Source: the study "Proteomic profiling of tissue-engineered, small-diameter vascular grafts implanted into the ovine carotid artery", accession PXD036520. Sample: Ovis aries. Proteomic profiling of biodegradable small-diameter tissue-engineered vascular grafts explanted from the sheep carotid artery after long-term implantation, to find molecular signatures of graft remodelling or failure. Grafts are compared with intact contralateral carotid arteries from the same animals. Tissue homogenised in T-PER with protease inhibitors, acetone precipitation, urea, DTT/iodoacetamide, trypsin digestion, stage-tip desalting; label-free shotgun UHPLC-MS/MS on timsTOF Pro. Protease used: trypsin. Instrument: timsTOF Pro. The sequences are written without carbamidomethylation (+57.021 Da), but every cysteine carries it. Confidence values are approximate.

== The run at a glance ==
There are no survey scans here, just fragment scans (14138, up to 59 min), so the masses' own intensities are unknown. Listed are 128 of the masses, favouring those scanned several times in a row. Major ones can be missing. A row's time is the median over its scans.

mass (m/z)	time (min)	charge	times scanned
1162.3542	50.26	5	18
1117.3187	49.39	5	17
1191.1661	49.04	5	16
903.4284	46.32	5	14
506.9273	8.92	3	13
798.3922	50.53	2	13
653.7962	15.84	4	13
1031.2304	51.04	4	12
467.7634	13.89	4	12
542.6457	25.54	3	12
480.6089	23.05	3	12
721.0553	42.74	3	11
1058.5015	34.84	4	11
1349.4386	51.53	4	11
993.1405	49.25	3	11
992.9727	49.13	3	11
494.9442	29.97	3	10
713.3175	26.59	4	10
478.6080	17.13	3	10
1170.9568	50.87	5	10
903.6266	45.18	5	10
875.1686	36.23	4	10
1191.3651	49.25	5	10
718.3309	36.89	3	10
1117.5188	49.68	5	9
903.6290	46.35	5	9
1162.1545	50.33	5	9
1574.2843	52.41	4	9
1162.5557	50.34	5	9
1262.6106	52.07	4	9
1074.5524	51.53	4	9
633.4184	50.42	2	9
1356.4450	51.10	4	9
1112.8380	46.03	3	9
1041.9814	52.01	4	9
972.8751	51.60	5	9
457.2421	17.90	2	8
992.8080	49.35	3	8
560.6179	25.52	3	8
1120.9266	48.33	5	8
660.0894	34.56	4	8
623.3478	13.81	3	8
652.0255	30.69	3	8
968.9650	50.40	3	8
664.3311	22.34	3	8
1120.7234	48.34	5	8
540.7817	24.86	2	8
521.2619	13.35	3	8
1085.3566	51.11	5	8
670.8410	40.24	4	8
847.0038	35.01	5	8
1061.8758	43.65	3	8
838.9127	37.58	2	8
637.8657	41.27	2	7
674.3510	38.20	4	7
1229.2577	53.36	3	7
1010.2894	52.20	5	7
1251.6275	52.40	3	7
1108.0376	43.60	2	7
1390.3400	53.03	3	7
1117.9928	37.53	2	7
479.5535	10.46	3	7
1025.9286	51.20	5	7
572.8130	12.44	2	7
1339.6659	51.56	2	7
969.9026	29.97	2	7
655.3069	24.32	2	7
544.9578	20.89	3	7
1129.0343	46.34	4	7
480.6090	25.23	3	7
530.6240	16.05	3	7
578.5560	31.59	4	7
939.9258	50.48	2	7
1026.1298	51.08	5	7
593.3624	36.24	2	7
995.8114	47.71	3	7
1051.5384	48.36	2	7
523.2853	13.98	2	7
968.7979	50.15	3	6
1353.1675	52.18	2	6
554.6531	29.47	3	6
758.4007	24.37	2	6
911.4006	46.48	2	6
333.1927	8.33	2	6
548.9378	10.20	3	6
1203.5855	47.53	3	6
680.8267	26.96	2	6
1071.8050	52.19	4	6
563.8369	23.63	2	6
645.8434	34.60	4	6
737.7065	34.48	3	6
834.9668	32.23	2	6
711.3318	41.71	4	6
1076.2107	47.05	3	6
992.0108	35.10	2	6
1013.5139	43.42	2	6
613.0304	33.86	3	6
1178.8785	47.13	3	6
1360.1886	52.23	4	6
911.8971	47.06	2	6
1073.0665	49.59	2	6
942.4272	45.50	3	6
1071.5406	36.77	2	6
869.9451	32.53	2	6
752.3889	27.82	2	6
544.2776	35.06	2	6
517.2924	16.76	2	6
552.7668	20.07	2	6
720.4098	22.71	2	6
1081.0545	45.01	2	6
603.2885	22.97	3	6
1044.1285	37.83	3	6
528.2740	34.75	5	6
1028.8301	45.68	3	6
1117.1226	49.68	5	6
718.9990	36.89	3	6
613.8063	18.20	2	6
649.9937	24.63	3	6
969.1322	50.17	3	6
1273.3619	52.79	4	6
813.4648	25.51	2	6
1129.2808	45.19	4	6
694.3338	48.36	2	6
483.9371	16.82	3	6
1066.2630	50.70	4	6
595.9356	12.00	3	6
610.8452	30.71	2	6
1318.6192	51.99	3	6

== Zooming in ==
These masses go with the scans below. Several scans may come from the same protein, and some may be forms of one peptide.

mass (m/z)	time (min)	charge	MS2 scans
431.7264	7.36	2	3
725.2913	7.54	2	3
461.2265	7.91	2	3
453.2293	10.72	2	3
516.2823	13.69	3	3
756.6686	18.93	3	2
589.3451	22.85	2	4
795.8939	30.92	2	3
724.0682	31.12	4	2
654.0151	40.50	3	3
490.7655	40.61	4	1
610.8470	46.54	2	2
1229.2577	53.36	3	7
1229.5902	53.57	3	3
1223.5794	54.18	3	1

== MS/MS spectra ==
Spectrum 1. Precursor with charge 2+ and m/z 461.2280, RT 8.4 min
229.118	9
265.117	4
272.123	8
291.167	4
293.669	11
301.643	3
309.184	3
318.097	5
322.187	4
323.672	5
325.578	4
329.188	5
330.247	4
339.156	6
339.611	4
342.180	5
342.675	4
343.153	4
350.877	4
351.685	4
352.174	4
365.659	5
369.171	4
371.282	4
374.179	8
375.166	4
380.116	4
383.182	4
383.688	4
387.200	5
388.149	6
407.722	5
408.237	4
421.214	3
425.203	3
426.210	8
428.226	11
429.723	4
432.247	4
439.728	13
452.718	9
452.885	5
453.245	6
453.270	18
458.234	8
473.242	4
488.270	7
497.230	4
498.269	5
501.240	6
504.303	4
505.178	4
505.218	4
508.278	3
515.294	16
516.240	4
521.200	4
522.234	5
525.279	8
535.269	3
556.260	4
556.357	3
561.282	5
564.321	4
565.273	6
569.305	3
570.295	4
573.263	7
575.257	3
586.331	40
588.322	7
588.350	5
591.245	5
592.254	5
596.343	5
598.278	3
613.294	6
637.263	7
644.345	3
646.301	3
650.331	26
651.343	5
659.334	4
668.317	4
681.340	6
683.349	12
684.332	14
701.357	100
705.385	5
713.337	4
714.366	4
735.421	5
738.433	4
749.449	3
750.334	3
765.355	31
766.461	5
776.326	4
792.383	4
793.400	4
Candidate: no reliable match

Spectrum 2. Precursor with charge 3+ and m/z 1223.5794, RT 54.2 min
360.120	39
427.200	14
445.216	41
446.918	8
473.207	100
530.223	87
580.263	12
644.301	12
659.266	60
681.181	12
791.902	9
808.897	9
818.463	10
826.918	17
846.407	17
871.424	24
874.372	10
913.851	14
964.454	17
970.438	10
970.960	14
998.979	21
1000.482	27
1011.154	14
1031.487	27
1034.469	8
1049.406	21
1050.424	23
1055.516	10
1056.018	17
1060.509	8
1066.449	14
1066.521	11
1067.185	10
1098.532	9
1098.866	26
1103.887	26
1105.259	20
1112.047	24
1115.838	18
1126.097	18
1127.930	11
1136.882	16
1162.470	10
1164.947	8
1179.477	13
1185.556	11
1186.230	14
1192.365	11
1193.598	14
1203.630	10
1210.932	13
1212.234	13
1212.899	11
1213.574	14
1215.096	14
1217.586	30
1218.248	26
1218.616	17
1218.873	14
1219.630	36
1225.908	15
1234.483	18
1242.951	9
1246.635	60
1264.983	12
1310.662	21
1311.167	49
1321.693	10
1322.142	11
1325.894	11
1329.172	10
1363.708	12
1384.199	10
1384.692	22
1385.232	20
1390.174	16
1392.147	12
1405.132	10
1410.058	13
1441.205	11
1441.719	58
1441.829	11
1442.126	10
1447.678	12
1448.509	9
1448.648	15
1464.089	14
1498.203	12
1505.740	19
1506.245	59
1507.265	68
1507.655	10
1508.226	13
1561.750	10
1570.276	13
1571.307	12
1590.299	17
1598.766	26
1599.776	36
Candidate: FN[Ammonia-loss]DLGEENFQGLVLIAFSQYLQQCPFDEHVK
Posterior probability: 70%
Also possible: none of these 30%
Assigned peaks: b3 (360.12); b4 (473.21); b5 (530.22); y9²⁺ (580.26); y10²⁺ (644.30); b6 (659.27); y13²⁺ (846.41); y7 (871.42); y16²⁺ (998.98); b9 (1049.41); y17²⁺ (1055.52); y17²⁺ 13C (1056.02); y18²⁺ (1112.05); parent-H2O³⁺ (1217.59); b11 (1234.48); y21²⁺ (1246.64); y22²⁺ (1310.66); y22²⁺ 13C (1311.17); y23²⁺ (1384.20); y23²⁺ 13C (1384.69); y24²⁺ (1441.21); y25²⁺ (1505.74); y25²⁺ 13C (1506.25); y26-NH3²⁺ (1561.75); y26²⁺ (1570.28); y27²⁺ (1598.77)

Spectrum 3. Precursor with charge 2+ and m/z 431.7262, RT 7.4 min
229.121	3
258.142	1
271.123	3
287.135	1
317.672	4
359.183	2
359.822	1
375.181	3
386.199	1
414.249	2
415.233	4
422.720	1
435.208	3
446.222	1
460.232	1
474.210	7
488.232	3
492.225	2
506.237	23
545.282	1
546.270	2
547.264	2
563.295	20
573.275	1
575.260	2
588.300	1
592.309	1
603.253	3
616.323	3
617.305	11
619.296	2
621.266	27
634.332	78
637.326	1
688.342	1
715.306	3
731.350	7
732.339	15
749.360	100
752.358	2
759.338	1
Candidate: IDAMREK
Posterior probability: 95%
Assigned peaks: b2 (229.12); y2-H2O (258.14); y5²⁺ (317.67); int. AMR (359.18); y6²⁺ (375.18); y3-H2O (414.25); y3-NH3 (415.23); parent-H2O²⁺ (422.72); int. DAMR (474.21); y4-H2O (545.28); y4-NH3 (546.27); y4 (563.30); y5-H2O (616.32); y5-NH3 (617.31); y5 (634.33); y6-H2O (731.35); y6-NH3 (732.34); y6 (749.36)

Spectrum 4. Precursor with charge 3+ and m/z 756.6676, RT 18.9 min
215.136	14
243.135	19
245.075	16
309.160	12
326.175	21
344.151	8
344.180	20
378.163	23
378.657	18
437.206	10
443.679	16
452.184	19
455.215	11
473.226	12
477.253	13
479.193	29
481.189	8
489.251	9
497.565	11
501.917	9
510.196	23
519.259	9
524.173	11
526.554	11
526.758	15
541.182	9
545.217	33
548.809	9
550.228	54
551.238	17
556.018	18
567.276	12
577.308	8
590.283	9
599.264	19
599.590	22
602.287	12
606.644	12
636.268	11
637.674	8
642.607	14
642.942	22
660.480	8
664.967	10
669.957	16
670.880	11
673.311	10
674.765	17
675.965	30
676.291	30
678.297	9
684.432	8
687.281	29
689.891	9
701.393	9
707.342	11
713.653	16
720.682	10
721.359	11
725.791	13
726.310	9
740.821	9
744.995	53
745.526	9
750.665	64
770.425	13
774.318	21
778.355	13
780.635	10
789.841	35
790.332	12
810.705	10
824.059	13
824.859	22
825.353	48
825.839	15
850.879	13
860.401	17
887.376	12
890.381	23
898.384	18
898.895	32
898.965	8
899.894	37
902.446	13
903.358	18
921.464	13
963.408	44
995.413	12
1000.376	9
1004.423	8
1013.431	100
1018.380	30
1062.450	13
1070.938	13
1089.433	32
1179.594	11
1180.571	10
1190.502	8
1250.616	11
Candidate: ELTEFAKTCVADESHAGCDK
Posterior probability: 99%
Assigned peaks: a2 (215.14); b2 (243.14); int. DE (245.08); b3-H2O (326.18); y6²⁺ (344.15); b3 (344.18); int. TEF (378.16); y7-H2O²⁺ (378.66); y8-NH3²⁺ (443.68); y8²⁺ (452.18); b4-H2O (455.22); b4 (473.23); y4 (479.19); int. KTCV (489.25); y10²⁺ (545.22); y5 (550.23); b10²⁺ (590.28); b5-H2O (602.29); b6-H2O (673.31); y12²⁺ (674.77); y6 (687.28); y19³⁺ (713.65); parent-H2O³⁺ (750.67); y7 (774.32); y15²⁺ (824.86); b15-H2O²⁺ (850.88); y16²⁺ (898.38); b8-H2O (902.45); y8 (903.36); b18-NH3²⁺ (995.41); y9-H2O (1000.38); y18-H2O²⁺ (1004.42); y18²⁺ (1013.43); y9 (1018.38); y10 (1089.43); b10 (1179.59); b11 (1250.62)

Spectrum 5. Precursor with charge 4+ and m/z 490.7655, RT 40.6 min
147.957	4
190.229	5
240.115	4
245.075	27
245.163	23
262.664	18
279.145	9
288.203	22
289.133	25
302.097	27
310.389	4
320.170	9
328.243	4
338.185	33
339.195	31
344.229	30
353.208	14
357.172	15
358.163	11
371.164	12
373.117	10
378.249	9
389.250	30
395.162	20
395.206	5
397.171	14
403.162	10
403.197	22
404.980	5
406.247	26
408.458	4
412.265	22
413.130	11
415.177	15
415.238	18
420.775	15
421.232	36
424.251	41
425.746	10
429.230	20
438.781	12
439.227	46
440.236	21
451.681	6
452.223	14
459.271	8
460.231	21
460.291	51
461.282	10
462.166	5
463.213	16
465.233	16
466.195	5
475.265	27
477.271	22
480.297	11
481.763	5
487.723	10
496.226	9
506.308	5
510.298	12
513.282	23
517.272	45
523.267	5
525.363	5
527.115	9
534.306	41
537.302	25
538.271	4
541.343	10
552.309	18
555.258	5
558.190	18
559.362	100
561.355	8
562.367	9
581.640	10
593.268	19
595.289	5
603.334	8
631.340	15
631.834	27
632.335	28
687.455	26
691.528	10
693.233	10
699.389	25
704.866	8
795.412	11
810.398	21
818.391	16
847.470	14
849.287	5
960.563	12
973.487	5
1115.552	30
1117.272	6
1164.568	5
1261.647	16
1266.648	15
Candidate: SLHTLFGDELCKVATLR
Posterior probability: 99%
Assigned peaks: y2 (288.20); int. GDE (302.10); b3-H2O (320.17); b3 (338.19); y6²⁺ (344.23); int. DEL (358.16); y3 (389.25); int. ELC (403.16); y7-H2O²⁺ (415.24); y11³⁺ (421.23); y7²⁺ (424.25); b4 (439.23); y4 (460.29); b5-H2O (534.31); y5-H2O (541.34); b5 (552.31); y5 (559.36); y11²⁺ (631.34); y6 (687.46); b6 (699.39); y12²⁺ (704.87); y7 (847.47); y8 (960.56); y11 (1261.65)

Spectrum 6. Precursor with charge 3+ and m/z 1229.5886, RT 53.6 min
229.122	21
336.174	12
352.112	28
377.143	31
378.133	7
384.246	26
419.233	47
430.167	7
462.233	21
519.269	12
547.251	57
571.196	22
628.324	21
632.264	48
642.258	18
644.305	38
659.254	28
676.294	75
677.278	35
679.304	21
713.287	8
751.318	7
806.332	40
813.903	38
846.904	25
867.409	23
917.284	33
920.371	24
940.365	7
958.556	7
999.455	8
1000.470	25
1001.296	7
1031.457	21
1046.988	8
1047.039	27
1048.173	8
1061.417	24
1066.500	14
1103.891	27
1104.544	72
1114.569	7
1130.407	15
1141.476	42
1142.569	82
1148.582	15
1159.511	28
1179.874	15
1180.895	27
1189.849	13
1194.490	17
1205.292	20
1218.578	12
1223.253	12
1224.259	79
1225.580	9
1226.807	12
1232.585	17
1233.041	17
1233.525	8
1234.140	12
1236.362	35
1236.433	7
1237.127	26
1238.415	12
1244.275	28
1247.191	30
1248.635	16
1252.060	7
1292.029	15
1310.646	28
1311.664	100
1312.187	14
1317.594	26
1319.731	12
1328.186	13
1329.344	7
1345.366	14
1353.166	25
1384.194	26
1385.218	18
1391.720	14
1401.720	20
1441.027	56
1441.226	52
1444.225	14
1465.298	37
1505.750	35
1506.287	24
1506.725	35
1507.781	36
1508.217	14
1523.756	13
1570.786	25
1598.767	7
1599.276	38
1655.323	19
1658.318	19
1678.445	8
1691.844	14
Candidate: FN[Deamidated]DLGEENFQGLVLIAFSQYLQQCPFDEHVK
Posterior probability: 45%
Also possible: FNDLGEENFQGLVLIAFSQYLQQCPFDEHVK selected as M+1 25%; none of these 30%
A deamidated peptide is hard to tell from a heavier isotope of the unmodified one.
Assigned peaks under the best match: b3 (378.13); y10²⁺ (644.31); b6 (677.28); b7 (806.33); b8 (920.37); y8 (1031.46); y17-NH3²⁺ (1046.99); y28³⁺ (1103.89); y9 (1159.51); y22²⁺ (1310.65); y23²⁺ (1384.19); y24²⁺ (1441.23); y25²⁺ (1505.75); y27²⁺ (1598.77); y28²⁺ (1655.32)

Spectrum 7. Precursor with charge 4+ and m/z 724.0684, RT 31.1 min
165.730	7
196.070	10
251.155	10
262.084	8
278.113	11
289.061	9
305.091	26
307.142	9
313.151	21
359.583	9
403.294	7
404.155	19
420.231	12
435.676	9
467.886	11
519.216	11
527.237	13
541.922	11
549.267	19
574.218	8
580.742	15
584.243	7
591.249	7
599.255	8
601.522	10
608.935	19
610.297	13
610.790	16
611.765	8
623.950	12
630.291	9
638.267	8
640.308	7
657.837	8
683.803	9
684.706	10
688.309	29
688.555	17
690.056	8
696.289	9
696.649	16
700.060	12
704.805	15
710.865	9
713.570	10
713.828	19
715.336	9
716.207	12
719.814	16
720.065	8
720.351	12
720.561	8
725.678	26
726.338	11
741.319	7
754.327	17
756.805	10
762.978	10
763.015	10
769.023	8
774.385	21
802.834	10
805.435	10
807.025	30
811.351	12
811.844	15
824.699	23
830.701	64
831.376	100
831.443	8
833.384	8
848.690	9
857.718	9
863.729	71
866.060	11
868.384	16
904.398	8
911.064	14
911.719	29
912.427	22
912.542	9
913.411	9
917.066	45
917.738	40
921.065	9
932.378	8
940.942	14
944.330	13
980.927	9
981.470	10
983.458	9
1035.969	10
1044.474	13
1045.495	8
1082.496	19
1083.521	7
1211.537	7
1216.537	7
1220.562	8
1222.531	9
Candidate: [Carbamyl]-TCVADESHAGCDKSLHTLFGDELCK
Posterior probability: 85%
Also possible: none of these 15%
Assigned peaks: b2 (305.09); y2 (307.14); b3 (404.16); y3 (420.23); y4 (549.27); y10²⁺ (610.30); b17³⁺ (638.27); y11-H2O²⁺ (657.84); y18³⁺ (696.65); parent-NH3⁴⁺ (719.81); parent-NH3⁴⁺ 13C (720.07); y19³⁺ (725.68); y13²⁺ (774.39); y21³⁺ (807.03); y22³⁺ (830.70); y23³⁺ (863.73); y7 (868.38); y24³⁺ (917.07); y8 (981.47); y18-NH3²⁺ (1035.97); y18²⁺ (1044.47)

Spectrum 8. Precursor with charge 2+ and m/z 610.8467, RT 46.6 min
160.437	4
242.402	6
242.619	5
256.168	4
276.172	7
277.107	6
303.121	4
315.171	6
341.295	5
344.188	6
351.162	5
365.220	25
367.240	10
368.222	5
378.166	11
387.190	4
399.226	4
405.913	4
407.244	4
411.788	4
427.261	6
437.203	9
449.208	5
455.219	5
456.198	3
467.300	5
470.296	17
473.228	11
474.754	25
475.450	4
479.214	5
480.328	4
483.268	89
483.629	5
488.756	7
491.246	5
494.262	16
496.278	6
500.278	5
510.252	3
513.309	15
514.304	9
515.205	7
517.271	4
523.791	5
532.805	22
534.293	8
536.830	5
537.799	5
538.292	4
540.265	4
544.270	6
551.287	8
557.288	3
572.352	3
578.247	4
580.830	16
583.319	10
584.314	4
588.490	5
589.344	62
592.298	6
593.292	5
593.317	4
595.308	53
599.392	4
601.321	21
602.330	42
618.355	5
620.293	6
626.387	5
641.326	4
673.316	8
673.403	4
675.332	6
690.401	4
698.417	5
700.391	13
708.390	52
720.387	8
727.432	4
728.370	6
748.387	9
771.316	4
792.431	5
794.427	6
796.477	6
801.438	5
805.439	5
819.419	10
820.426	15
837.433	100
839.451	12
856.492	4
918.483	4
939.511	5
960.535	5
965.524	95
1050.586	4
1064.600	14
Candidate: [Carbamyl]-LVKELTEFAK
Posterior probability: 85%
Also possible: none of these 15%
Assigned peaks: b2 (256.17); y3 (365.22); b3-NH3 (367.24); int. TEF (378.17); int. VKEL (470.30); int. ELTE (473.23); y8-NH3²⁺ (474.75); y8²⁺ (483.27); y4 (494.26); b4-NH3 (496.28); b4 (513.31); y9-H2O²⁺ (523.79); y9²⁺ (532.81); b9²⁺ (537.80); y5 (595.31); parent-NH3²⁺ (602.33); b5 (626.39); y6 (708.39); b6 (727.43); y7-H2O (819.42); y7 (837.43); b7-NH3 (839.45); b7 (856.49); y8 (965.52); y9 (1064.60)

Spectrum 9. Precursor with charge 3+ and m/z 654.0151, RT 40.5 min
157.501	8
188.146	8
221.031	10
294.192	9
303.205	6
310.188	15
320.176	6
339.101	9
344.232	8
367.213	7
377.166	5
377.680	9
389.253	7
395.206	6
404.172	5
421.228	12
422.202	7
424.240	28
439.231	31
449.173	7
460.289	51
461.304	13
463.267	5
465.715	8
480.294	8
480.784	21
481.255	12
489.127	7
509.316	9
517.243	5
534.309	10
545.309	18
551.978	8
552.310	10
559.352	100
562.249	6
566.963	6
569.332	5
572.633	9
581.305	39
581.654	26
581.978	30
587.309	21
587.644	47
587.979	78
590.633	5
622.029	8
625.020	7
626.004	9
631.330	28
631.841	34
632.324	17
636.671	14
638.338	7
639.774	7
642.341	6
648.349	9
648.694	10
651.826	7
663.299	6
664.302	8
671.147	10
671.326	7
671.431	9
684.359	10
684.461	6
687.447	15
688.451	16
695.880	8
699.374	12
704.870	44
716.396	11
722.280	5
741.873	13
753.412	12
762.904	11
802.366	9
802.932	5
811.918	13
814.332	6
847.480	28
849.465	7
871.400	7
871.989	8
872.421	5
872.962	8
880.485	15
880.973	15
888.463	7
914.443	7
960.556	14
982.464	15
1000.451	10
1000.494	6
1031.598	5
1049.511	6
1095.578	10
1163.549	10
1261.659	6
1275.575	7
The same neutral mass as scan 5, in a different charge state and at about the same time. Shared peaks include scan 5's y6, y6²⁺, y7, y7²⁺, y8, y11, y11²⁺ and y12²⁺.
Candidate: SLHTLFGDELCKVATLR
Posterior probability: 99%
Assigned peaks: a3 (310.19); b3-H2O (320.18); y6²⁺ (344.23); y3 (389.25); y7²⁺ (424.24); b4 (439.23); y4 (460.29); y8²⁺ (480.78); b5-H2O (534.31); y9²⁺ (545.31); b5 (552.31); y5 (559.35); y15³⁺ (587.31); y11²⁺ (631.33); parent-NH3³⁺ (648.35); y6 (687.45); b6 (699.37); y12²⁺ (704.87); b13-H2O²⁺ (741.87); y14-H2O²⁺ (802.93); y14²⁺ (811.92); y7 (847.48); y8 (960.56); b9-H2O (982.46); y11 (1261.66)

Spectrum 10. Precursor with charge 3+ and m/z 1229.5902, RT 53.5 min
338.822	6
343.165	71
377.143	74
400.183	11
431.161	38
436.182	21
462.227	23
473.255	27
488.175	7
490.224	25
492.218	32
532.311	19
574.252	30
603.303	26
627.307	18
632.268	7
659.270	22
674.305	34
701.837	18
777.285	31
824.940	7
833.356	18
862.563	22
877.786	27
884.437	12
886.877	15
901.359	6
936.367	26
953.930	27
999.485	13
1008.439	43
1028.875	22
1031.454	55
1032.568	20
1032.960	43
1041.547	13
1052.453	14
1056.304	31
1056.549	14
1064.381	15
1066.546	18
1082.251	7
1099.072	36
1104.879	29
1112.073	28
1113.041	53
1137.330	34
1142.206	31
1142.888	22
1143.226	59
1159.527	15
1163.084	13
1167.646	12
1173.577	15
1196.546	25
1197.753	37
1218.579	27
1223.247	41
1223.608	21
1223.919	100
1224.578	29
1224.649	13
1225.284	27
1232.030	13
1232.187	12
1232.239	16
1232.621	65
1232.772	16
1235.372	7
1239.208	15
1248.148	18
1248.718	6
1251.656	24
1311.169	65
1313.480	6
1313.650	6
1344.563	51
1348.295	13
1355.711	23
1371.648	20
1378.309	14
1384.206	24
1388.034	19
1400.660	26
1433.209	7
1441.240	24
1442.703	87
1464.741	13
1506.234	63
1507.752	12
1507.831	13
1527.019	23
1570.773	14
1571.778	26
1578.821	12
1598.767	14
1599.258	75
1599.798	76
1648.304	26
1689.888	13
Candidate: FNDLGEENFQGLVLIAFSQYLQQCPFDEHVK selected as M+1
Posterior probability: 40%
Also possible: FNDLGEEN[Deamidated]FQGLVLIAFSQYLQQCPFDEHVK 25%; FNDLGEENFQGLVLIAFSQ[Deamidated]YLQQCPFDEHVK 10%; FNDLGEENFQ[Deamidated]GLVLIAFSQYLQQCPFDEHVK 10%; none of these 15%
Assigned peaks under the best match: b3 (377.14); b4 (490.22); y5 (627.31); b6-NH3 (659.27); b8-H2O (901.36); y8 (1031.45); y9 (1159.53); parent-H2O³⁺ (1223.25); parent-NH3³⁺ (1223.61); y23²⁺ (1384.21); y11 (1400.66); y24²⁺ (1441.24); y27²⁺ (1598.77); y27²⁺ 13C (1599.26)

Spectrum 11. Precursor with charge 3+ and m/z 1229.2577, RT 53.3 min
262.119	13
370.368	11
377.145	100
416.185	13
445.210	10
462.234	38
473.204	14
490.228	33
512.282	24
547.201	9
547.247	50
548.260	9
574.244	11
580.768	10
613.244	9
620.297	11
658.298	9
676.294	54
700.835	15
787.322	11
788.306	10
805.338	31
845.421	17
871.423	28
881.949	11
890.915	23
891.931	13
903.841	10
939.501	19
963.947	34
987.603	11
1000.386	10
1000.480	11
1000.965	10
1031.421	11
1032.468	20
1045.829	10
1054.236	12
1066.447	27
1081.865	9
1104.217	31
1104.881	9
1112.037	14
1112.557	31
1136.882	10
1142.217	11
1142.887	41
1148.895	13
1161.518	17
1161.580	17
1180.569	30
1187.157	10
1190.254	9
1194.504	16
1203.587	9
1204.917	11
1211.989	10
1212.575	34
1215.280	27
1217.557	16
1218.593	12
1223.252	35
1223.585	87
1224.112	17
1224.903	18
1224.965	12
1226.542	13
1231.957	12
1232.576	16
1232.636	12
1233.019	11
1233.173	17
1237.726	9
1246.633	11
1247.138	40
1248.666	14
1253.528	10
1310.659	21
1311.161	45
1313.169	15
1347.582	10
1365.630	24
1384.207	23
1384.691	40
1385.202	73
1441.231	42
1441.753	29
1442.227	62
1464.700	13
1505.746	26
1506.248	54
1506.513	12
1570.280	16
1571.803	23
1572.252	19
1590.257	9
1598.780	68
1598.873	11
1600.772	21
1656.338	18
Candidate: FNDLGEENFQGLVLIAFSQYLQQCPFDEHVK
Posterior probability: 90%
Assigned peaks: b2 (262.12); b3 (377.15); a4 (462.23); b4-NH3 (473.20); b4 (490.23); y4 (512.28); b5 (547.25); b6 (676.29); y11²⁺ (700.84); b7-H2O (787.32); b7-NH3 (788.31); b7 (805.34); y7 (871.42); b9 (1066.45); y18²⁺ (1112.04); y29³⁺ (1142.22); y19²⁺ (1161.58); b10 (1194.50); parent-H2O³⁺ (1223.25); parent-NH3³⁺ (1223.59); y21²⁺ (1246.63); y22²⁺ (1310.66); y22²⁺ 13C (1311.16); b12-NH3 (1347.58); y23²⁺ (1384.21); y24²⁺ (1441.23); y25²⁺ (1505.75); y25²⁺ 13C (1506.25); y26²⁺ (1570.28); y27-NH3²⁺ (1590.26); y27²⁺ (1598.78)

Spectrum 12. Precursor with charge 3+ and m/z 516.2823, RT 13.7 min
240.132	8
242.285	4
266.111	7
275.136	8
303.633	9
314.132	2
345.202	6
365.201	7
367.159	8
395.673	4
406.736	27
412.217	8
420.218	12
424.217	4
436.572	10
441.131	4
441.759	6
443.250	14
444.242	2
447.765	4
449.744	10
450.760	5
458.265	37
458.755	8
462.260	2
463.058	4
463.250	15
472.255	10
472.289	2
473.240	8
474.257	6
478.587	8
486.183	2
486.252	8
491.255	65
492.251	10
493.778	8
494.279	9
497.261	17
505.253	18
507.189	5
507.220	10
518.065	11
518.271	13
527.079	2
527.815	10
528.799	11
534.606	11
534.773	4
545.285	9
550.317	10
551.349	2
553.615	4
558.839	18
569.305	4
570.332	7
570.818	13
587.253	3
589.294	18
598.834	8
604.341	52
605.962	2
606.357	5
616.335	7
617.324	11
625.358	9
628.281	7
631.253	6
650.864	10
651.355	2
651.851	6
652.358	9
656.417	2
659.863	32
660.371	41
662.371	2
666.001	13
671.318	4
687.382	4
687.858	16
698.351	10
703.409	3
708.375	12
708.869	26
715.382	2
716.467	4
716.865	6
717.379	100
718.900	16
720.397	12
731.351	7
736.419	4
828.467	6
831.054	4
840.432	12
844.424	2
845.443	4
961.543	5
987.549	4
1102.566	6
Candidate: IDAMREKVLASSAR
Posterior probability: 99%
Assigned peaks: y4 (420.22); b8-H2O²⁺ (463.25); b8²⁺ (472.26); y5-H2O (473.24); y13³⁺ (478.59); y5 (491.26); b9²⁺ (528.80); int. MREK (545.29); y10-NH3²⁺ (550.32); y10²⁺ (558.84); b11-H2O²⁺ (598.83); y6 (604.34); y12-H2O²⁺ (650.86); b12²⁺ (651.36); y12²⁺ (659.86); y7 (703.41); y13-H2O²⁺ (708.38); y13-NH3²⁺ (708.87); y13²⁺ (717.38); b7 (844.42)

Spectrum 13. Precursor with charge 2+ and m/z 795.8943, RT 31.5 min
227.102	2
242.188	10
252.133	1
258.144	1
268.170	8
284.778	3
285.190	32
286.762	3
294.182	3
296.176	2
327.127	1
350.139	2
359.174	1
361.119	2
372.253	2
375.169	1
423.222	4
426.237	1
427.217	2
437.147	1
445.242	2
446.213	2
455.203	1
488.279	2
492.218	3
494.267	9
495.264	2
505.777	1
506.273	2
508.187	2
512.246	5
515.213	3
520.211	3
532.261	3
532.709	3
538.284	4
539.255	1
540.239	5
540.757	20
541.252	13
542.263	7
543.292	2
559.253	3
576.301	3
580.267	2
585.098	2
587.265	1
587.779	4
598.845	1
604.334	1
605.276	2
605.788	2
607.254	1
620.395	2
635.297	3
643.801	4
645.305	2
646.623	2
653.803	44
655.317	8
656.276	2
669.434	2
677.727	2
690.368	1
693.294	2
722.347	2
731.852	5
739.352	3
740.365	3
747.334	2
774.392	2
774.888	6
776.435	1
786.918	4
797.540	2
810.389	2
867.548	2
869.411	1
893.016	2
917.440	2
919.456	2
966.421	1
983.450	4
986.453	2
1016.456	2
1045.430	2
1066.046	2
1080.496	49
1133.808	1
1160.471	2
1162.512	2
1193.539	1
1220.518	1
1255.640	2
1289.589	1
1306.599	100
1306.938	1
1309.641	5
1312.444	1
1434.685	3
Candidate: LK[Carbamyl]PEPDTLCAEFK
Posterior probability: 90%
Assigned peaks: int. PE (227.10); b2-NH3 (268.17); b2 (285.19); y2 (294.18); int. CAE (361.12); int. TLC (375.17); y3 (423.22); int. PDTL (427.22); y4 (494.27); int. CAEF (508.19); y9²⁺ (540.76); y10²⁺ (605.28); y11²⁺ (653.80); y12²⁺ (739.35); y8-NH3 (966.42); y8 (983.45); y9 (1080.50); y11-NH3 (1289.59); y11 (1306.60)

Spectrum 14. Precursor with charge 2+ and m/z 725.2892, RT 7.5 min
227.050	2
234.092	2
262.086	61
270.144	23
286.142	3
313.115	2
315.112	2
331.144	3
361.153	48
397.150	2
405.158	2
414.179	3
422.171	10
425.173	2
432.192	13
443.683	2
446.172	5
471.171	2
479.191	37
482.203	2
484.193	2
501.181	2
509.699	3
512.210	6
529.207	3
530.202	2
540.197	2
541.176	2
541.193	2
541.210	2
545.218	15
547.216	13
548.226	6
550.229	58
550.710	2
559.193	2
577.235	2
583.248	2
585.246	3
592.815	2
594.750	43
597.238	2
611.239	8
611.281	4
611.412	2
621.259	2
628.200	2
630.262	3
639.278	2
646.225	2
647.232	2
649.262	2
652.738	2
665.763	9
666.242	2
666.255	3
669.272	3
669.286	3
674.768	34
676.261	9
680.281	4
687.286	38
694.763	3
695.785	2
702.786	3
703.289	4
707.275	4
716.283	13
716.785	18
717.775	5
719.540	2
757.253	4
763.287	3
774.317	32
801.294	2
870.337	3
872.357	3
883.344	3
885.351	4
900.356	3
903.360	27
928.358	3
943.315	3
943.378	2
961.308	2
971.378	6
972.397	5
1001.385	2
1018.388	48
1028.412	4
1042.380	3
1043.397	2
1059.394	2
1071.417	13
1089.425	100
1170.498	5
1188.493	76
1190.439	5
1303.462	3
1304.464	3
Compared with scan 4, this peptide measures about 818.42 Da lighter. The peaks in common include that scan's y5, y6, y7, y8, y9, y10, y10²⁺ and y12²⁺. Shifted by that mass: scan 4's b11 to 432.19 (b4 here).
Candidate: TCVADESHAGCDK
Posterior probability: 99%
Assigned peaks: a2 (234.09); b2 (262.09); int. VAD (286.14); int. CVA (331.14); b3 (361.15); b4-H2O (414.18); y3 (422.17); b4 (432.19); int. CVAD (446.17); y4 (479.19); y9-NH3²⁺ (501.18); y9²⁺ (509.70); b5-H2O (529.21); y10²⁺ (545.22); b5 (547.22); y5 (550.23); y11²⁺ (594.75); y12-H2O²⁺ (665.76); y12-NH3²⁺ (666.26); y6-H2O (669.27); y12²⁺ (674.77); b6 (676.26); y6 (687.29); parent-H2O²⁺ (716.28); parent-NH3²⁺ (716.79); b7 (763.29); y7 (774.32); a8 (872.36); y8-H2O (885.35); b8 (900.36); y8 (903.36); b9 (971.38); y9 (1018.39); b10 (1028.41); y10-H2O (1071.42); y10 (1089.43); y11-H2O (1170.50); y11 (1188.49); b12 (1303.46); b12 13C (1304.46)

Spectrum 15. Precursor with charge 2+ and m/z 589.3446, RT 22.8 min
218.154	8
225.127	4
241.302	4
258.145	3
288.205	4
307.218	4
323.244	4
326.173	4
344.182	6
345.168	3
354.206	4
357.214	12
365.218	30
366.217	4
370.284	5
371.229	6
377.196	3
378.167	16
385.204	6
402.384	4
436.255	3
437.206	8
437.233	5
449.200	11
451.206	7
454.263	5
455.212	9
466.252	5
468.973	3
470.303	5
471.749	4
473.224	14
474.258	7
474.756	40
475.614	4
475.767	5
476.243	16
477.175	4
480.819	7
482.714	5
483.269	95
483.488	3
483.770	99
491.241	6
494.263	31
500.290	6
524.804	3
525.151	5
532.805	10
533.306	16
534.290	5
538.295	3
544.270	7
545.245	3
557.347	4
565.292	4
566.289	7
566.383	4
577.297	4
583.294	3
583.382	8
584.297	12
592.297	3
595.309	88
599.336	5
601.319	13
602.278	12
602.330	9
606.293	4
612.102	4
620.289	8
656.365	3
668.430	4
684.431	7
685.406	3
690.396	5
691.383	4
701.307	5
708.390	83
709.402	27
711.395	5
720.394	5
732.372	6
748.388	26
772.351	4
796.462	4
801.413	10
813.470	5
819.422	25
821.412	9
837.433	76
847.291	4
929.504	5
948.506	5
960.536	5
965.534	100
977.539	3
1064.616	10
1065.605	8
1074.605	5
Against scan 8, the neutral mass is about 43.00 Da lighter. Shared peaks include that scan's y4, y5, y6, y7, y8, y8²⁺, y9 and y9²⁺. Moved by the same mass: scan 8's b4 to 470.30, b5 to 583.38, b6 to 684.43, b7 to 813.47.
Candidate: LVKELTEFAK
Posterior probability: 99%
Assigned peaks: y2 (218.15); int. KE (258.15); b3-H2O (323.24); int. ELT-H2O (326.17); int. ELT (344.18); int. VKE (357.21); y3 (365.22); int. KEL (371.23); int. TEF (378.17); b4 (470.30); int. ELTE (473.22); y8-H2O²⁺ (474.26); y8-NH3²⁺ (474.76); y4-H2O (476.24); y8²⁺ (483.27); y8²⁺ 13C (483.77); y4 (494.26); y9²⁺ (532.81); y5-H2O (577.30); b5 (583.38); y5 (595.31); b6 (684.43); y6 (708.39); b7 (813.47); y7-H2O (819.42); y7 (837.43); y8-NH3 (948.51); b8 (960.54); y8 (965.53); y9 (1064.62)

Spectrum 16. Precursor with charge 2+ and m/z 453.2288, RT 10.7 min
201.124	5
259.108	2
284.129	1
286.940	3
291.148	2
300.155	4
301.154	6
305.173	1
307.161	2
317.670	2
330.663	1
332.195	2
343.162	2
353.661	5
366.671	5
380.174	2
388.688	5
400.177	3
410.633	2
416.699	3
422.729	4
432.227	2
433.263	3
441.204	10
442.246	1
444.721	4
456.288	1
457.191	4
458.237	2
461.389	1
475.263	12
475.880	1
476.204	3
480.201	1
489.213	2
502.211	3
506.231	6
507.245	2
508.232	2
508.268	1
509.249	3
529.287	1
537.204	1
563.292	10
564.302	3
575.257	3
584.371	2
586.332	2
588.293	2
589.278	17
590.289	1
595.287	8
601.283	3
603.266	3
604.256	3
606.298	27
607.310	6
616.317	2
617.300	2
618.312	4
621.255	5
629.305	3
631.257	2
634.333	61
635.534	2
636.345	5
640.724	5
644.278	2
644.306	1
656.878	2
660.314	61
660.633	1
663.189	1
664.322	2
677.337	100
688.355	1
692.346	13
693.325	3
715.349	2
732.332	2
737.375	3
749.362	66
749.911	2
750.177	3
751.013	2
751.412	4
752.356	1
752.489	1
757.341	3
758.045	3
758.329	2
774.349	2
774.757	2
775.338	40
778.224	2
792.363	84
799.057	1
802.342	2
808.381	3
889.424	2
Against scan 3, this peptide measures about 43.01 Da heavier. Moved by the same mass: that scan's y4 to 606.30, y5 to 677.34, y6 to 792.36.
Candidate: IDAMREK[Carbamyl]
Posterior probability: 85%
Also possible: none of these 15%
Assigned peaks: a2 (201.12); b3 (300.16); y2-H2O (301.15); y5-NH3²⁺ (330.66); parent-NH3²⁺ (444.72); y3-NH3 (458.24); y3 (475.26); y4-H2O (588.29); y4-NH3 (589.28); y4 (606.30); y5-NH3 (660.31); y5 (677.34); y6-H2O (774.35); y6-NH3 (775.34); y6 (792.36)

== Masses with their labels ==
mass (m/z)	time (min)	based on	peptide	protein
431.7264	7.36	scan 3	IDAMREK	ALB
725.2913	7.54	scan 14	TCVADESHAGCDK	ALB
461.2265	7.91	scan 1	unknown	-
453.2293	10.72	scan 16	IDAMREK[Carbamyl]	ALB
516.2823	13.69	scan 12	IDAMREKVLASSAR	ALB
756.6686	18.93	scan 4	ELTEFAKTCVADESHAGCDK	ALB
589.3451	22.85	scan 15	LVKELTEFAK	ALB
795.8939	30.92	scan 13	LK[Carbamyl]PEPDTLCAEFK	ALB
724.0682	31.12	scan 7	[Carbamyl]-TCVADESHAGCDKSLHTLFGDELCK	ALB
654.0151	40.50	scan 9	SLHTLFGDELCKVATLR	ALB
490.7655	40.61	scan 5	SLHTLFGDELCKVATLR	ALB
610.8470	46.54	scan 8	[Carbamyl]-LVKELTEFAK	ALB
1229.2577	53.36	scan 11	FNDLGEENFQGLVLIAFSQYLQQCPFDEHVK	ALB
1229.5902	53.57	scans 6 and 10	FN[Deamidated]DLGEENFQGLVLIAFSQYLQQCPFDEHVK (only a guess)	ALB, if the peptide is right
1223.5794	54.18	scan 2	FN[Ammonia-loss]DLGEENFQGLVLIAFSQYLQQCPFDEHVK (uncertain)	ALB, if the peptide is right

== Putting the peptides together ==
- Scans 3, 4, 5, 7, 8, 9, 10, 11, 12, 13, 14, 15 and 16: 9 peptides of Albumin (ALB, P14639). These scans cover residues 35-105, 139-151 and 205-218 of its 607 residues. Scans 2 and 6 may belong here too.